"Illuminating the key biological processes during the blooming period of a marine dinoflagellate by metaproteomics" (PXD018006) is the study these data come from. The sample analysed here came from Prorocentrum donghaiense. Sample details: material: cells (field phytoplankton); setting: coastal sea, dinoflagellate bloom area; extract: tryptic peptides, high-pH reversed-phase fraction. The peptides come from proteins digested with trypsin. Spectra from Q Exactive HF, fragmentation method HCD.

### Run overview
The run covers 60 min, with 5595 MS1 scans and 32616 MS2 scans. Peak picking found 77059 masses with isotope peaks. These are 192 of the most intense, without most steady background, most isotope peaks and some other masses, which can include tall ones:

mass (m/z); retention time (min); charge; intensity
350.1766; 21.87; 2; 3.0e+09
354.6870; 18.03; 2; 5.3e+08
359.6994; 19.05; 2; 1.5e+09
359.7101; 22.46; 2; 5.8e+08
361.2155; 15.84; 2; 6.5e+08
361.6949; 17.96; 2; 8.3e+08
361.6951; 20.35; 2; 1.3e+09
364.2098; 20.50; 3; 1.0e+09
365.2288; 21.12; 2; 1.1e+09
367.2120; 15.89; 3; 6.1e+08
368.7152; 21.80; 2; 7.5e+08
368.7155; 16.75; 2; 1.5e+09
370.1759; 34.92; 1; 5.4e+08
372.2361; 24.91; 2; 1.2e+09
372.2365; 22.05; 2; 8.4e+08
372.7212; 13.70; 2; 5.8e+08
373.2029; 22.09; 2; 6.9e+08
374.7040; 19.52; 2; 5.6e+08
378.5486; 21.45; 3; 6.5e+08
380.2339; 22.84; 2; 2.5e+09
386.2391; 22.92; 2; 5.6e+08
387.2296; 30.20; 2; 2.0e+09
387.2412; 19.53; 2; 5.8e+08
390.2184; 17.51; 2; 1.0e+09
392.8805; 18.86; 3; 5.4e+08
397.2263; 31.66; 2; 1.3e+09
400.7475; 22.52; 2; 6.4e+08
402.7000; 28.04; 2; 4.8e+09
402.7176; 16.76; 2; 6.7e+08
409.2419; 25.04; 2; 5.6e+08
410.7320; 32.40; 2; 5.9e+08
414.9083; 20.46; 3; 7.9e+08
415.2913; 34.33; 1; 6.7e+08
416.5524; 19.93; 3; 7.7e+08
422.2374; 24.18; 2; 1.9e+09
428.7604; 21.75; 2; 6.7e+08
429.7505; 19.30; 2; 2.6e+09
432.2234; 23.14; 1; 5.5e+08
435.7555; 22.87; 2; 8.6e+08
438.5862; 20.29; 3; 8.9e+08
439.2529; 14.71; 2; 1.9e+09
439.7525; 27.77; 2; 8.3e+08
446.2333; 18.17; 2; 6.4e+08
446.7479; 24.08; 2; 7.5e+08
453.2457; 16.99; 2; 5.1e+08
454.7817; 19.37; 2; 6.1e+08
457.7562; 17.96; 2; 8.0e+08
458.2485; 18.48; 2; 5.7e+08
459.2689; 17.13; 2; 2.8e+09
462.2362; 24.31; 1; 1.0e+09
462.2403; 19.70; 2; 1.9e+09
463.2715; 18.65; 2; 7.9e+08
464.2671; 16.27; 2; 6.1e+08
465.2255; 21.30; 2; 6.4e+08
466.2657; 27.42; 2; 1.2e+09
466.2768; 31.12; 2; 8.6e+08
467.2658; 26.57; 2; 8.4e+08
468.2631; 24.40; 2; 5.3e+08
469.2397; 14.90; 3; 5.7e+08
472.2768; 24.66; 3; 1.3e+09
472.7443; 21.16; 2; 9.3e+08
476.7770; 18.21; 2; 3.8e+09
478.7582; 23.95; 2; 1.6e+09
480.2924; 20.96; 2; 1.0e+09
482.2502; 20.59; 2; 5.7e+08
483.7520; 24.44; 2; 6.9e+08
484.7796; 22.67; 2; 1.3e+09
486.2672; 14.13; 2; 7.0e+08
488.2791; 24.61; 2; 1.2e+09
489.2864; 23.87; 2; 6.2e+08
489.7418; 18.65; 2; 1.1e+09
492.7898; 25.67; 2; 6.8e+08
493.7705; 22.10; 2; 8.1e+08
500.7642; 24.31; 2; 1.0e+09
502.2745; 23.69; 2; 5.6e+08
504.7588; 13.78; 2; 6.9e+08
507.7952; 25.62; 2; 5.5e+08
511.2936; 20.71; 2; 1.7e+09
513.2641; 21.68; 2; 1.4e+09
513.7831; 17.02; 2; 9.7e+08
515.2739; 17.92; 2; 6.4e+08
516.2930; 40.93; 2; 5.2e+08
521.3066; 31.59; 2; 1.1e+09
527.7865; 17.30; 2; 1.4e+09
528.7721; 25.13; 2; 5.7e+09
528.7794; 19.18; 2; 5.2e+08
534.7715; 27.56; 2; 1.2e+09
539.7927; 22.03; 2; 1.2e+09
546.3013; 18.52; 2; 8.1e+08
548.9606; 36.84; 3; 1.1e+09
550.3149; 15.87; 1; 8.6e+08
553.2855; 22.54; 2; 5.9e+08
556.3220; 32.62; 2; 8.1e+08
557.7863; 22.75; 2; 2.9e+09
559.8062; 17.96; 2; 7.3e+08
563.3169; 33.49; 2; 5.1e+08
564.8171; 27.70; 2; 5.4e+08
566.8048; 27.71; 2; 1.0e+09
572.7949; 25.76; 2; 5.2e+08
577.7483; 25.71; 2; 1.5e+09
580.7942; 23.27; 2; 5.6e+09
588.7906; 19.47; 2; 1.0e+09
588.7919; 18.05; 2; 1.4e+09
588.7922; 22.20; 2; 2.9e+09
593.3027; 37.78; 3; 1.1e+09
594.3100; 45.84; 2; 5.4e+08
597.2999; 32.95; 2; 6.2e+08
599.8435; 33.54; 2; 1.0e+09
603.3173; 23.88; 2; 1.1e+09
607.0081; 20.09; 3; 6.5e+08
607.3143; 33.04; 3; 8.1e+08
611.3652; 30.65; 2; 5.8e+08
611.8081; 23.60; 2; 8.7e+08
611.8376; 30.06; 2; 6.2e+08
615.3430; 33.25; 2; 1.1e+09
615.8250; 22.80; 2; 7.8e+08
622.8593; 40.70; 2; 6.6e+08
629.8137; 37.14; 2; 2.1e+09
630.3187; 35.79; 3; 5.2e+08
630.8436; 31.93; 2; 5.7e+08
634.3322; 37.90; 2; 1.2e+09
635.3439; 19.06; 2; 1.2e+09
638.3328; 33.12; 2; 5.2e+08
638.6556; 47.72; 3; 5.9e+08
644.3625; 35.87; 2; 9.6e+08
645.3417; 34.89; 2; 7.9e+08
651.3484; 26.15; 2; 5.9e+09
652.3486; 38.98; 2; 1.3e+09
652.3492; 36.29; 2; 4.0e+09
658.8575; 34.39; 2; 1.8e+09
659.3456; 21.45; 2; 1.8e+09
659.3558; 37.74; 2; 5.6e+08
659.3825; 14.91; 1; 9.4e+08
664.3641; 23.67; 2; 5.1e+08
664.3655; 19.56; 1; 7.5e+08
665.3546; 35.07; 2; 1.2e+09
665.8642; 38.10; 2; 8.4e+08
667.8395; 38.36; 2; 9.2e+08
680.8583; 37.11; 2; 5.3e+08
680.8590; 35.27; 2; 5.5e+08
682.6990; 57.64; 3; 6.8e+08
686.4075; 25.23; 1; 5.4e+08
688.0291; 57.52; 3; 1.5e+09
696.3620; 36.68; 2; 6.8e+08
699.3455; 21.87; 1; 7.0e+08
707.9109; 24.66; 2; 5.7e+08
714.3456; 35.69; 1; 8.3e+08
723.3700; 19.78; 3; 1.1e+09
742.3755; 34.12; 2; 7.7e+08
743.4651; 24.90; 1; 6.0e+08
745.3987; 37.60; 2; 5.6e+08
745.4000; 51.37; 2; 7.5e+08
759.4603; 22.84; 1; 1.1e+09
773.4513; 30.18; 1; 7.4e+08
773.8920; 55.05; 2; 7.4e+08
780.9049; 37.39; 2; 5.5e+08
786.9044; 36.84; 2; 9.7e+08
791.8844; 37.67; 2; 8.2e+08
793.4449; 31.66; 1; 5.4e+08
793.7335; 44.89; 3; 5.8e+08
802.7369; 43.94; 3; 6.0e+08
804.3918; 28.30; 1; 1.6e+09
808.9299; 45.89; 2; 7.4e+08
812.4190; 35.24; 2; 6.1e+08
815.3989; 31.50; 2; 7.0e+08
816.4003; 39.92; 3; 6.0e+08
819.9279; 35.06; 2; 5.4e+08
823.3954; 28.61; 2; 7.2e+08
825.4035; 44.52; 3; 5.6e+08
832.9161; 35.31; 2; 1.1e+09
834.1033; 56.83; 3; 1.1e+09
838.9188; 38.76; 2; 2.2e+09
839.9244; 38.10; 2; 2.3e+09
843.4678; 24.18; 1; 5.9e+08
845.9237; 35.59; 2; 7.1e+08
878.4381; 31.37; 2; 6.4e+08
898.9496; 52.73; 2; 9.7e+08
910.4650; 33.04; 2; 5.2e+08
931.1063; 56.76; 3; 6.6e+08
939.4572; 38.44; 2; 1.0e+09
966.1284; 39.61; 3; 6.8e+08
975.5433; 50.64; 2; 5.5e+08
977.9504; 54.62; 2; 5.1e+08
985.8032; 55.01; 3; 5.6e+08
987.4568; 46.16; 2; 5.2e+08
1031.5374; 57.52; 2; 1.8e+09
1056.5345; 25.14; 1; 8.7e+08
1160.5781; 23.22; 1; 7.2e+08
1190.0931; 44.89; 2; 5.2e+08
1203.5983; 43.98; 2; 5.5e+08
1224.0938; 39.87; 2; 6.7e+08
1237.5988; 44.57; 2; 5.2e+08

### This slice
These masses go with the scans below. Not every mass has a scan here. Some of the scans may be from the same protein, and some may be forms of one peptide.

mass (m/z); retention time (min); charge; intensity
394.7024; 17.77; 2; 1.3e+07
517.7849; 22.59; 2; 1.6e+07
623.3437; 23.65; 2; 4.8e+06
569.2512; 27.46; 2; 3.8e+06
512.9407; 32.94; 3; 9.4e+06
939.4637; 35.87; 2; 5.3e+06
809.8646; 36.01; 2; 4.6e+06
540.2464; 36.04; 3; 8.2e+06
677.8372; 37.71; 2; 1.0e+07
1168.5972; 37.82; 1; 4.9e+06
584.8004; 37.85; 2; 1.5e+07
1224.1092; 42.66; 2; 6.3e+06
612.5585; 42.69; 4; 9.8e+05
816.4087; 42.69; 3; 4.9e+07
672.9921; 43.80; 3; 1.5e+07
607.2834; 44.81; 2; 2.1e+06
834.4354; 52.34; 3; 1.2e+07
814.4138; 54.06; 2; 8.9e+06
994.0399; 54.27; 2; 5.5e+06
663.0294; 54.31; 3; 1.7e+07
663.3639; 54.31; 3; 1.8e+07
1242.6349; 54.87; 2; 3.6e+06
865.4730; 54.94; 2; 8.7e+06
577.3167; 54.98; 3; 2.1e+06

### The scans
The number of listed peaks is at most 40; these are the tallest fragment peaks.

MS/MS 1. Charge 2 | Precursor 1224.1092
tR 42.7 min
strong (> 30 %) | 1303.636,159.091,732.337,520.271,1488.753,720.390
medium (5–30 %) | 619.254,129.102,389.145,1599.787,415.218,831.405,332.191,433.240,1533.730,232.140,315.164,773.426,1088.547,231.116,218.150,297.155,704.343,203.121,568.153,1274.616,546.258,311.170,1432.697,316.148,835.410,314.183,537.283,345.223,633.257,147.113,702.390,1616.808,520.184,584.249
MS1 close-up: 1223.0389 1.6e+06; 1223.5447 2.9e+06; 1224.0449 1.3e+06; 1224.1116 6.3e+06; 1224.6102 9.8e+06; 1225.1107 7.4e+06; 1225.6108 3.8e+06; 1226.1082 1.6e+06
Peak assignments:
m/z 147.113: y1
m/z 218.150: y2
m/z 332.191: y3
m/z 433.240: y4
m/z 520.271: y5
m/z 720.390: y7
m/z 835.410: y8
m/z 1303.636: y12
m/z 1488.753: y14
m/z 1616.808: y15
m/z 231.116: b2
m/z 619.254: b5
m/z 732.337: b6
m/z 831.405: b7
m/z 129.102: y1-H2O
m/z 314.183: y3-H2O
m/z 315.164: y3-NH3
m/z 1599.787: y15-NH3
m/z 203.121: a2
m/z 704.343: a6
m/z 316.148: int(SDL)
m/z 389.145: int(WSD)
m/z 415.218: int(SDLV)
m/z 520.184: int(MWSD)
m/z 159.091: imm. W
Candidate sequences:
1) VMWSDLVQGKPELEDSLSTNAK | almost certain, 99%

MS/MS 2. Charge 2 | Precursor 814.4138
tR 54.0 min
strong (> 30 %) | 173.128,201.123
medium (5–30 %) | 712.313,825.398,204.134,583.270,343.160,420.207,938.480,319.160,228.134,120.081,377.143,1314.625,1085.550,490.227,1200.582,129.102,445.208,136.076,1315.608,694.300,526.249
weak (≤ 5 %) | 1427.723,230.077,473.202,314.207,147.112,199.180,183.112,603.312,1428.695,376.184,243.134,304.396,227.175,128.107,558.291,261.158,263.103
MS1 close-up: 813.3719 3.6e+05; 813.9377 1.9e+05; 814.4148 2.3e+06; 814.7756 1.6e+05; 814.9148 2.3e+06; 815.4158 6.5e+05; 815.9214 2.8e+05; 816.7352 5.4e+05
Peak assignments:
m/z 147.112: y1
m/z 204.134: y2
m/z 319.160: y3
m/z 420.207: y4
m/z 583.270: y5
m/z 712.313: y6
m/z 825.398: y7
m/z 938.480: y8
m/z 1085.550: y9
m/z 1200.582: y10
m/z 1314.625: y11
m/z 201.123: b2
m/z 314.207: b3
m/z 129.102: y1-H2O
m/z 694.300: y6-H2O
m/z 183.112: b2-H2O
m/z 526.249: b5-NH3
m/z 173.128: a2
m/z 199.180: int(IL-CO)
m/z 227.175: int(IL)
m/z 228.134: int(LN)
m/z 230.077: int(ND)
m/z 243.134: int(IE)
m/z 261.158: int(FL)
m/z 263.103: int(DF)
m/z 343.160: int(LND)
m/z 376.184: int(DFL)
m/z 377.143: int(NDF)
m/z 490.227: int(LNDF)
m/z 120.081: imm. F
m/z 136.076: imm. Y
Candidate sequences:
1) SILNDFLIEYTDGK | almost certain, 99%

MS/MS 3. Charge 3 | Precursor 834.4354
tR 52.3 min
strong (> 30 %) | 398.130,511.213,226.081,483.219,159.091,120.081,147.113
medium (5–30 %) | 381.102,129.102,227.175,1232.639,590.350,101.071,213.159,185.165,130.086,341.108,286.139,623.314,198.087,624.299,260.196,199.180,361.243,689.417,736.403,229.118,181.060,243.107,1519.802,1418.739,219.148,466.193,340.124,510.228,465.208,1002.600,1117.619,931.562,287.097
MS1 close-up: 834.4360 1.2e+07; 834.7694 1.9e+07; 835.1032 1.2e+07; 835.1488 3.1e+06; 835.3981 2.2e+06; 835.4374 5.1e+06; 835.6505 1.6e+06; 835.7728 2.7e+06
Peak assignments:
m/z 147.113: y1
m/z 260.196: y2
m/z 361.243: y3
m/z 590.350: y5
m/z 689.417: y6
m/z 931.562: y8
m/z 1002.600: y9
m/z 1117.619: y10
m/z 1232.639: y11
m/z 1418.739: y12
m/z 1519.802: y13
m/z 243.107: b2
m/z 129.102: y1-H2O
m/z 130.086: y1-NH3
m/z 226.081: b2-NH3
m/z 340.124: b3-H2O
m/z 341.108: b3-NH3
m/z 398.130: b4-NH3
m/z 510.228: b5-H2O
m/z 511.213: b5-NH3
m/z 623.314: b6-H2O
m/z 624.299: b6-NH3
m/z 736.403: b7-H2O
m/z 101.071: a1
m/z 185.165: int(LV-CO)
m/z 199.180: int(LI-CO)
m/z 213.159: int(LV)
m/z 227.175: int(LI)
m/z 229.118: int(VE)
m/z 286.139: int(DGL)
m/z 287.097: int(NDG)
m/z 159.091: imm. W
Candidate sequences:
1) QNDGLILVETWDDANKVTQTIK | almost certain, 99%

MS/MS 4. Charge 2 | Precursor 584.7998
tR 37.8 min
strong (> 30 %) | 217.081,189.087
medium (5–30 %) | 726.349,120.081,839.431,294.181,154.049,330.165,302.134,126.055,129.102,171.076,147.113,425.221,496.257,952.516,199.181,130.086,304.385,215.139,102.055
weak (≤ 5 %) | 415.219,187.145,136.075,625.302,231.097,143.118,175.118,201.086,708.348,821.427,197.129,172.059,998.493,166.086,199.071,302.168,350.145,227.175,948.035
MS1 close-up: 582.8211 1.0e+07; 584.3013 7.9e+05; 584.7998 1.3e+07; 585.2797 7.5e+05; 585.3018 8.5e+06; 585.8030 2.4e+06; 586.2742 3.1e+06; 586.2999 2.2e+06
Peak assignments:
m/z 147.113: y1
m/z 294.181: y2
m/z 425.221: y3
m/z 496.257: y4
m/z 625.302: y5
m/z 726.349: y6
m/z 839.431: y7
m/z 952.516: y8
m/z 217.081: b2
m/z 330.165: b3
m/z 129.102: y1-H2O
m/z 130.086: y1-NH3
m/z 821.427: y7-H2O
m/z 199.071: b2-H2O
m/z 189.087: a2
m/z 302.168: a3
m/z 187.145: int(LT-CO)
m/z 197.129: int(LT-H2O)
m/z 199.181: int(IL-CO)
m/z 201.086: int(EA)
m/z 215.139: int(LT)
m/z 227.175: int(IL)
m/z 231.097: int(TE)
m/z 302.134: int(TEA)
m/z 415.219: int(LTEA)
m/z 102.055: imm. E
m/z 120.081: imm. F
Candidate sequences:
1) SEILTEAMFK | almost certain, 99%

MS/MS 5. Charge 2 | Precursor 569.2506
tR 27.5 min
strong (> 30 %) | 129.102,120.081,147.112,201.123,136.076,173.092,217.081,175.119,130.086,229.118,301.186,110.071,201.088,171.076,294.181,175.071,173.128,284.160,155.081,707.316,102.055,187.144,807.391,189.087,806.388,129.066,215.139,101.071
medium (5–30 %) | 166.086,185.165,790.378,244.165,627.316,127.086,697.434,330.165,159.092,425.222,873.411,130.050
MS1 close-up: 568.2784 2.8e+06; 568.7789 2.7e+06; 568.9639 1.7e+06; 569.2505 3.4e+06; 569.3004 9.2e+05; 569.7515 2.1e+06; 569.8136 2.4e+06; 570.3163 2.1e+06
Peak assignments:
m/z 147.112: y1
m/z 294.181: y2
m/z 425.222: y3
m/z 627.316: y5
m/z 790.378: y6
m/z 201.088: b2
m/z 129.102: y1-H2O
m/z 130.086: y1-NH3
m/z 873.411: y7-CH4SO
m/z 173.092: a2
m/z 102.055: imm. E
m/z 120.081: imm. F
m/z 136.076: imm. Y
Candidate sequences:
1) AEM[+15.9949]YTTMFK | almost certain, 99%

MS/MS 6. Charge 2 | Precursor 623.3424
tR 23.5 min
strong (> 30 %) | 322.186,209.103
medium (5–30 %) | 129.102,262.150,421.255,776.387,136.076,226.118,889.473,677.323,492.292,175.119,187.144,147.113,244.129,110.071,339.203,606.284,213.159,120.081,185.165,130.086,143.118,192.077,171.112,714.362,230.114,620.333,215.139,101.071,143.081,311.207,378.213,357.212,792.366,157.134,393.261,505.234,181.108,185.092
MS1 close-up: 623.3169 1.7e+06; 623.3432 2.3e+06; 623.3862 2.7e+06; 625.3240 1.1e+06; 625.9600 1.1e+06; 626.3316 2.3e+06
Peak assignments:
m/z 175.119: y1
m/z 262.150: y2
m/z 505.234: y5
m/z 606.284: y6
m/z 677.323: y7
m/z 776.387: y8
m/z 889.473: y9
m/z 143.081: b2
m/z 244.129: b3
m/z 357.212: b4
m/z 226.118: b3-H2O
m/z 339.203: b4-H2O
m/z 230.114: int(ATG)
Candidate sequences:
1) AATIIVATGADSR | almost certain, 99%

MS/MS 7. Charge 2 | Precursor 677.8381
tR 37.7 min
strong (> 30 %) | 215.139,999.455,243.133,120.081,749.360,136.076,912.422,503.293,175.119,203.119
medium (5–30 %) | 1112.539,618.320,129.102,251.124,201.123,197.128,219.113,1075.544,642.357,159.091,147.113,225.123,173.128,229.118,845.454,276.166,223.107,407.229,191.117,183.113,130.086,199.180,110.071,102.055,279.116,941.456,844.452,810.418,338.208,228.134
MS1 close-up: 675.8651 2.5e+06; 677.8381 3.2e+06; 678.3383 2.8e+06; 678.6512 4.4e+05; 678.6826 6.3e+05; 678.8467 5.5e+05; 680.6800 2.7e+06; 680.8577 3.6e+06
Peak assignments:
m/z 175.119: y1
m/z 276.166: y2
m/z 503.293: y4
m/z 618.320: y5
m/z 749.360: y6
m/z 912.422: y7
m/z 999.455: y8
m/z 1112.539: y9
m/z 243.133: b2
m/z 225.123: b2-H2O
m/z 338.208: b3-H2O
m/z 102.055: a1
m/z 215.139: a2
m/z 173.128: int(LS-CO)
m/z 183.113: int(LS-H2O)
m/z 201.123: int(LS)
m/z 228.134: int(QV)
m/z 136.076: imm. Y
Candidate sequences:
1) ELLSYMDQVTR | almost certain, 99%

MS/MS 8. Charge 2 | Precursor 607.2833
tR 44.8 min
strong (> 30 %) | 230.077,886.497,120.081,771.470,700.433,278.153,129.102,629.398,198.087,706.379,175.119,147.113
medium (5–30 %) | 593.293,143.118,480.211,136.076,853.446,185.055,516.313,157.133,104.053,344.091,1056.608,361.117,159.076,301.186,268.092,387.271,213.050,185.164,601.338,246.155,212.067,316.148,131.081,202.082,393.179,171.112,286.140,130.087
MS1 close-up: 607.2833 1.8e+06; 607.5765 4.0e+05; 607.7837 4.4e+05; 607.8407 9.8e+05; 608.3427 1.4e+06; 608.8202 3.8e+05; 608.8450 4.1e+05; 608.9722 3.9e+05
Peak assignments:
m/z 147.113: y1
m/z 278.153: y2
m/z 393.179: y3
m/z 480.211: y4
m/z 593.293: y5
m/z 706.379: y6
m/z 853.446: y7
m/z 230.077: b2
m/z 361.117: b3
m/z 129.102: y1-H2O
m/z 130.087: y1-NH3
m/z 212.067: b2-H2O
m/z 213.050: b2-NH3
m/z 344.091: b3-NH3
m/z 202.082: a2
m/z 316.148: int(LSD)
m/z 104.053: imm. M
m/z 120.081: imm. F
Candidate sequences:
1) DNMFLLSDMK | almost certain, 99%
Looks chimeric with: GTGLDAALEVLR (2+, m/z 607.84): b2 159.076, y1 175.119, y3 387.271, y4 516.313, y5 629.398, y6 700.433, y7 771.470, y8 886.497, y10 1056.608

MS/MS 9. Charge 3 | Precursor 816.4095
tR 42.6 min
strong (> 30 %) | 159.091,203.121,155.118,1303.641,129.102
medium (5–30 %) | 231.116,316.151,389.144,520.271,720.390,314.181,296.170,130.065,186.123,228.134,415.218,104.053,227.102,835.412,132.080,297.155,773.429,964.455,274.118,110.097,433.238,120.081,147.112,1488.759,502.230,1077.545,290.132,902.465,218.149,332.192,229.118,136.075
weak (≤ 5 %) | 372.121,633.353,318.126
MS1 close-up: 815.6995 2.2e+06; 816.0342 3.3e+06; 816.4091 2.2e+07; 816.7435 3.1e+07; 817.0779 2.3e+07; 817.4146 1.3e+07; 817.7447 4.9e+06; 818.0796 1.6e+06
The same neutral mass as scan 1, at another charge and at about the same time. Recurring here: that scan's y2, y3, y4, y5, y7, y8, y12 and y14.
Peak assignments:
m/z 147.112: y1
m/z 218.149: y2
m/z 332.192: y3
m/z 433.238: y4
m/z 520.271: y5
m/z 633.353: y6
m/z 720.390: y7
m/z 835.412: y8
m/z 964.455: y9
m/z 1077.545: y10
m/z 1303.641: y12
m/z 1488.759: y14
m/z 231.116: b2
m/z 129.102: y1-H2O
m/z 314.181: y3-H2O
m/z 203.121: a2
m/z 186.123: int(GK)
m/z 227.102: int(PE)
m/z 228.134: int(VQ)
m/z 229.118: int(DL)
m/z 274.118: int(WS)
m/z 290.132: int(MW-CO)
m/z 316.151: int(SDL)
m/z 318.126: int(MW)
m/z 389.144: int(WSD)
m/z 415.218: int(SDLV)
m/z 502.230: int(WSDL)
m/z 104.053: imm. M
m/z 159.091: imm. W
Candidate sequences:
1) VMWSDLVQGKPELEDSLSTNAK | almost certain, 99%

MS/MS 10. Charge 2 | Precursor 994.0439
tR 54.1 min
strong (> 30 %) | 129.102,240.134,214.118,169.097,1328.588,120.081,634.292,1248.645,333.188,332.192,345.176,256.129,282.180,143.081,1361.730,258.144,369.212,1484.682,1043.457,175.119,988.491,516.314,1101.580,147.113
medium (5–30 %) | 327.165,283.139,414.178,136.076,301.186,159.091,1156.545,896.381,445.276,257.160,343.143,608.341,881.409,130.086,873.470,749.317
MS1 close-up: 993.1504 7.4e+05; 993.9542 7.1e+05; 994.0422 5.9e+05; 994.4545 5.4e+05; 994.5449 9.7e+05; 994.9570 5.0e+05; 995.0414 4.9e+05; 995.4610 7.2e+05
Peak assignments:
m/z 147.113: y1
m/z 332.192: y3
m/z 445.276: y4
m/z 516.314: y5
m/z 873.470: y8
m/z 988.491: y9
m/z 1101.580: y10
m/z 1248.645: y11
m/z 1361.730: y12
m/z 258.144: b2
m/z 345.176: b3
m/z 129.102: y1-H2O
m/z 130.086: y1-NH3
m/z 257.160: y2-H2O
m/z 240.134: b2-H2O
m/z 327.165: b3-H2O
m/z 608.341: b6-H2O
m/z 256.129: int(SPA)
m/z 282.180: int(PAI)
m/z 369.212: int(SPAI)
m/z 120.081: imm. F
Candidate sequences:
1) EKSPAIIFIDELDAIGQK | almost certain, 99%

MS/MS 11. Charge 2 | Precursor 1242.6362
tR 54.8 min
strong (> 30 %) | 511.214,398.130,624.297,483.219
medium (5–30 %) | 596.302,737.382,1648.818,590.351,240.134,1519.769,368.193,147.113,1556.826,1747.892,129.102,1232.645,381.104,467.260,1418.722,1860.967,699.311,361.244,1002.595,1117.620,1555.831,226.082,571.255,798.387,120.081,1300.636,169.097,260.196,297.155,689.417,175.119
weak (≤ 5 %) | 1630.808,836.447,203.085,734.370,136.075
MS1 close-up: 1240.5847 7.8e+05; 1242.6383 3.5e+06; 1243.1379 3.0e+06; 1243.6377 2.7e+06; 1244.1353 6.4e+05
Against scan 3, this peptide measures about 17.03 Da lighter. Recurring here: that scan's y3, y5, y6, y9, y10, y11, y12 and y13. Moved by the same mass: that scan's b2 to 226.082.
Peak assignments:
m/z 147.113: y1
m/z 260.196: y2
m/z 361.244: y3
m/z 590.351: y5
m/z 689.417: y6
m/z 1002.595: y9
m/z 1117.620: y10
m/z 1232.645: y11
m/z 1418.722: y12
m/z 1519.769: y13
m/z 1648.818: y14
m/z 1747.892: y15
m/z 1860.967: y16
m/z 226.082: b2
m/z 398.130: b4
m/z 511.214: b5
m/z 624.297: b6
m/z 737.382: b7
m/z 836.447: b8
m/z 129.102: y1-H2O
m/z 1630.808: y14-H2O
m/z 381.104: b4-NH3
m/z 483.219: a5
m/z 596.302: a6
Candidate sequences:
1) [-17.0265]-QNDGLILVETWDDANKVTQTIK | almost certain, 99%

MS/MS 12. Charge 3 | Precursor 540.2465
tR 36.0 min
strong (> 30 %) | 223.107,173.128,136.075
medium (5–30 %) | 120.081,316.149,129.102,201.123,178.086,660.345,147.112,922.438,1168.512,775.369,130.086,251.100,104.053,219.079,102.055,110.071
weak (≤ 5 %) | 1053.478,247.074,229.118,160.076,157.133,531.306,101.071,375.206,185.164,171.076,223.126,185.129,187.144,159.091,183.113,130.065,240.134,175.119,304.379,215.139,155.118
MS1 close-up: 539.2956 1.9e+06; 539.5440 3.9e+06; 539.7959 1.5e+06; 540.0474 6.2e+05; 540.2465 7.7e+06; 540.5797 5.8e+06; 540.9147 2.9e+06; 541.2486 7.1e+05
Peak assignments:
m/z 147.112: y1
m/z 375.206: y3
m/z 531.306: y4
m/z 660.345: y5
m/z 775.369: y6
m/z 922.438: y7
m/z 1053.478: y8
m/z 1168.512: y9
m/z 251.100: b2
m/z 129.102: y1-H2O
m/z 130.086: y1-NH3
m/z 223.107: a2
m/z 173.128: int(SL-CO)
m/z 183.113: int(SL-H2O)
m/z 201.123: int(SL)
m/z 219.079: int(DM-CO)
m/z 229.118: int(LD)
m/z 247.074: int(DM)
m/z 316.149: int(SLD)
m/z 102.055: imm. E
m/z 104.053: imm. M
m/z 120.081: imm. F
m/z 136.075: imm. Y
Candidate sequences:
1) SYSLDMFDERPMK | almost certain, 99%

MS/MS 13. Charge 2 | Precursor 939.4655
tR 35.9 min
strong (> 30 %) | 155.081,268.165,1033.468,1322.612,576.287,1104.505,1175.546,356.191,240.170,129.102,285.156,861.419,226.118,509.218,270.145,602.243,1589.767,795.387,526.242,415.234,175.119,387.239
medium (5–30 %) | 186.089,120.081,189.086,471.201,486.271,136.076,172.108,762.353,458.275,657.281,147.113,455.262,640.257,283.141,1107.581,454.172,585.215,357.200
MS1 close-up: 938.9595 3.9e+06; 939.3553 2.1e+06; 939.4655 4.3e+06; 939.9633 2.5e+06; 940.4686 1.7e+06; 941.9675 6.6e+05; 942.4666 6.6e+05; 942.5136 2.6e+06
Peak assignments:
m/z 175.119: y1
m/z 576.287: y4
m/z 762.353: y6
m/z 861.419: y7
m/z 1033.468: y9
m/z 1104.505: y10
m/z 1175.546: y11
m/z 1322.612: y12
m/z 1589.767: y15
m/z 795.387: y15^2
m/z 189.086: b2
m/z 270.145: b3-H2O
m/z 155.081: int(PG)
m/z 268.165: int(PGI)
m/z 415.234: int(PGIF)
m/z 486.271: int(PGIFA)
m/z 120.081: imm. F
m/z 136.076: imm. Y
Candidate sequences:
1) TSVPGIFAAGDVADHTYR with an M+1 precursor | almost certain, 99%

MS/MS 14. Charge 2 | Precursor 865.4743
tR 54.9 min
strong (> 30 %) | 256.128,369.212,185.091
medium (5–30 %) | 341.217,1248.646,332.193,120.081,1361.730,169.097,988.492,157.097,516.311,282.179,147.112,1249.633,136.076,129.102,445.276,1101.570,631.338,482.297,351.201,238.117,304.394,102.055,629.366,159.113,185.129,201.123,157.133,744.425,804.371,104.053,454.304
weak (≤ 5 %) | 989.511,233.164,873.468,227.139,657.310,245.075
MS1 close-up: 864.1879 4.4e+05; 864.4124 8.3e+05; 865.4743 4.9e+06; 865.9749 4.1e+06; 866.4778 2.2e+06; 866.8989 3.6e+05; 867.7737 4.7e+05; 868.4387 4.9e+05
Against scan 10, this peptide measures about 257.14 Da lighter. Recurring here: that scan's y3, y4, y5, y8, y9, y10, y11 and y12.
Peak assignments:
m/z 147.112: y1
m/z 332.193: y3
m/z 445.276: y4
m/z 516.311: y5
m/z 631.338: y6
m/z 744.425: y7
m/z 873.468: y8
m/z 988.492: y9
m/z 1101.570: y10
m/z 1248.646: y11
m/z 1361.730: y12
m/z 185.091: b2
m/z 256.128: b3
m/z 369.212: b4
m/z 482.297: b5
m/z 629.366: b6
m/z 129.102: y1-H2O
m/z 238.117: b3-H2O
m/z 351.201: b4-H2O
m/z 157.097: a2
m/z 341.217: a4
m/z 454.304: a5
m/z 157.133: int(AI-CO)
m/z 169.097: int(PA)
m/z 185.129: int(AI)
m/z 245.075: int(DE)
m/z 282.179: int(PAI)
m/z 102.055: imm. E
m/z 120.081: imm. F
Candidate sequences:
1) SPAIIFIDELDAIGQK | almost certain, 99%

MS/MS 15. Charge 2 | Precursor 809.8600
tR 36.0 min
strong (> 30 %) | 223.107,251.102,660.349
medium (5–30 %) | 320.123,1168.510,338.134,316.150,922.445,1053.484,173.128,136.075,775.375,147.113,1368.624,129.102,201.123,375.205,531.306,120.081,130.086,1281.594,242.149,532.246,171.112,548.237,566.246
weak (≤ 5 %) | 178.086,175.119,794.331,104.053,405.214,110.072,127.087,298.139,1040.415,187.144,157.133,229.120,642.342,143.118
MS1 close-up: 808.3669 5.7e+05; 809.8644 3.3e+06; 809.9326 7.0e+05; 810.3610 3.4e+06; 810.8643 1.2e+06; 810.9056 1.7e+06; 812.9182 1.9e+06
The same neutral mass as scan 12, in a different charge state and at about the same time. Recurring here: scan 12's y1, y3, y4, y5, y6, y7, y8 and y9.
Peak assignments:
m/z 147.113: y1
m/z 375.205: y3
m/z 531.306: y4
m/z 660.349: y5
m/z 775.375: y6
m/z 922.445: y7
m/z 1053.484: y8
m/z 1168.510: y9
m/z 1281.594: y10
m/z 1368.624: y11
m/z 251.102: b2
m/z 338.134: b3
m/z 566.246: b5
m/z 129.102: y1-H2O
m/z 130.086: y1-NH3
m/z 642.342: y5-H2O
m/z 320.123: b3-H2O
m/z 548.237: b5-H2O
m/z 223.107: a2
m/z 173.128: int(SL-CO)
m/z 201.123: int(SL)
m/z 229.120: int(LD)
m/z 298.139: int(SLD-H2O)
m/z 316.150: int(SLD)
m/z 104.053: imm. M
m/z 120.081: imm. F
m/z 136.075: imm. Y
Candidate sequences:
1) SYSLDMFDERPMK | highly likely, 90%

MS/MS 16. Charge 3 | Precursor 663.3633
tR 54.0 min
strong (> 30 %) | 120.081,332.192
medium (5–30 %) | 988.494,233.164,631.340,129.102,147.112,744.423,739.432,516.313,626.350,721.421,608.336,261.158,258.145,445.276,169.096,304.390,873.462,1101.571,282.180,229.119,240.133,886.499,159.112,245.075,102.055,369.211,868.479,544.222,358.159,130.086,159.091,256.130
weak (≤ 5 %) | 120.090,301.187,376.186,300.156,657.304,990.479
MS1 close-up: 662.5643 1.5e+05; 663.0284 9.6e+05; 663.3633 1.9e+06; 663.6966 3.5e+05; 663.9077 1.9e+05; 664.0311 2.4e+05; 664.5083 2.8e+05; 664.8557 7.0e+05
Peak assignments:
m/z 147.112: y1
m/z 332.192: y3
m/z 445.276: y4
m/z 516.313: y5
m/z 631.340: y6
m/z 744.423: y7
m/z 873.462: y8
m/z 988.494: y9
m/z 1101.571: y10
m/z 258.145: b2
m/z 626.350: b6
m/z 739.432: b7
m/z 886.499: b8
m/z 129.102: y1-H2O
m/z 130.086: y1-NH3
m/z 240.133: b2-H2O
m/z 608.336: b6-H2O
m/z 721.421: b7-H2O
m/z 102.055: a1
m/z 169.096: int(PA)
m/z 229.119: int(ID)
m/z 233.164: int(IF-CO)
m/z 245.075: int(DE)
m/z 256.130: int(SPA)
m/z 261.158: int(IF)
m/z 282.180: int(PAI)
m/z 300.156: int(LDA)
m/z 358.159: int(IDE)
m/z 369.211: int(SPAI)
m/z 376.186: int(FID)
m/z 120.081: imm. F
Candidate sequences:
1) EKSPAIIFIDELDAIGQK with an M+1 precursor | almost certain, 99%

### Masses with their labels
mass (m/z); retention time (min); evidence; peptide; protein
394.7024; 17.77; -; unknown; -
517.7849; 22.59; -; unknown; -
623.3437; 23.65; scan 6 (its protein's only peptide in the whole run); AATIIVATGADSR; Thioredoxin domain-containing protein (A0ABN9VJM3) (rests on one peptide)
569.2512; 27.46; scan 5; AEM[+15.9949]YTTMFK; Uncharacterized protein (A0ABN9UD79)
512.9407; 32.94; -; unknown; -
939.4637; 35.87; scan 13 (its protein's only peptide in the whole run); TSVPGIFAAGDVADHTYR with an M+1 precursor; Thioredoxin domain-containing protein (A0ABN9VJM3) (rests on one peptide)
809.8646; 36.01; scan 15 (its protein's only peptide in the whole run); SYSLDMFDERPMK; Isochorismatase-like domain-containing protein (A0ABN9TXG5) (rests on one peptide)
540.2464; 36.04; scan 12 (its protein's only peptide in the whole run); SYSLDMFDERPMK; Isochorismatase-like domain-containing protein (A0ABN9TXG5) (rests on one peptide)
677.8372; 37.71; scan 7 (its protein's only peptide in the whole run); ELLSYMDQVTR; COP9 signalosome complex subunit 2 (A0ABN9U616) (rests on one peptide)
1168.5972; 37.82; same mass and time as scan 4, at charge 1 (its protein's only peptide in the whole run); SEILTEAMFK; Uncharacterized protein (A0ABN9PKD5) (rests on one peptide)
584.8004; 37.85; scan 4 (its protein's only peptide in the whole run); SEILTEAMFK; Uncharacterized protein (A0ABN9PKD5) (rests on one peptide)
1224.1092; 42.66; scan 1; VMWSDLVQGKPELEDSLSTNAK; Uncharacterized protein (A0ABN9UD79)
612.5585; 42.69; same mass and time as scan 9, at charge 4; VMWSDLVQGKPELEDSLSTNAK; Uncharacterized protein (A0ABN9UD79)
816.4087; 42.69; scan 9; VMWSDLVQGKPELEDSLSTNAK; Uncharacterized protein (A0ABN9UD79)
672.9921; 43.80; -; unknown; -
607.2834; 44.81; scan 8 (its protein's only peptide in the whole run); DNMFLLSDMK; ABC1 atypical kinase-like domain-containing protein (A0ABN9RAS0) (rests on one peptide)
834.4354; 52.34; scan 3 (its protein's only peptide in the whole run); QNDGLILVETWDDANKVTQTIK; Longin domain-containing protein (A0ABN9XZE1) (rests on one peptide)
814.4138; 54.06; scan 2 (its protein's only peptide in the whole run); SILNDFLIEYTDGK; Dynamin stalk domain-containing protein (A0ABN9R7S4) (rests on one peptide)
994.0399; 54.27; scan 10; EKSPAIIFIDELDAIGQK; ATPase AAA-type core domain-containing protein (A0ABN9UM70)
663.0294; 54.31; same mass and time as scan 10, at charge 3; EKSPAIIFIDELDAIGQK; ATPase AAA-type core domain-containing protein (A0ABN9UM70)
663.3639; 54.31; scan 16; EKSPAIIFIDELDAIGQK with an M+1 precursor; ATPase AAA-type core domain-containing protein (A0ABN9UM70)
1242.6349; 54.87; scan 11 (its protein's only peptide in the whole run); [-17.0265]-QNDGLILVETWDDANKVTQTIK; Longin domain-containing protein (A0ABN9XZE1) (rests on one peptide)
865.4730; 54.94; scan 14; SPAIIFIDELDAIGQK; ATPase AAA-type core domain-containing protein (A0ABN9UM70)
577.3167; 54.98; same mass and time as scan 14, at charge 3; SPAIIFIDELDAIGQK; ATPase AAA-type core domain-containing protein (A0ABN9UM70)

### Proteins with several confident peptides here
- Scans 1, 5 and 9: 2 peptides of Uncharacterized protein (PCOR1329_LOCUS47533, A0ABN9UD79, Prorocentrum cordatum). These scans cover residues 32-53 and 57-65 of its 211 residues.
- Scans 6 and 13: 2 peptides of Thioredoxin domain-containing protein (PCOR1329_LOCUS58337, A0ABN9VJM3, Prorocentrum cordatum). These scans cover residues 360-372 and 537-554 of its 628 residues.
- Scans 10, 14 and 16: 2 peptides of ATPase AAA-type core domain-containing protein (PCOR1329_LOCUS49801, A0ABN9UM70, Prorocentrum cordatum). These scans cover residues 26-43 of its 51 residues.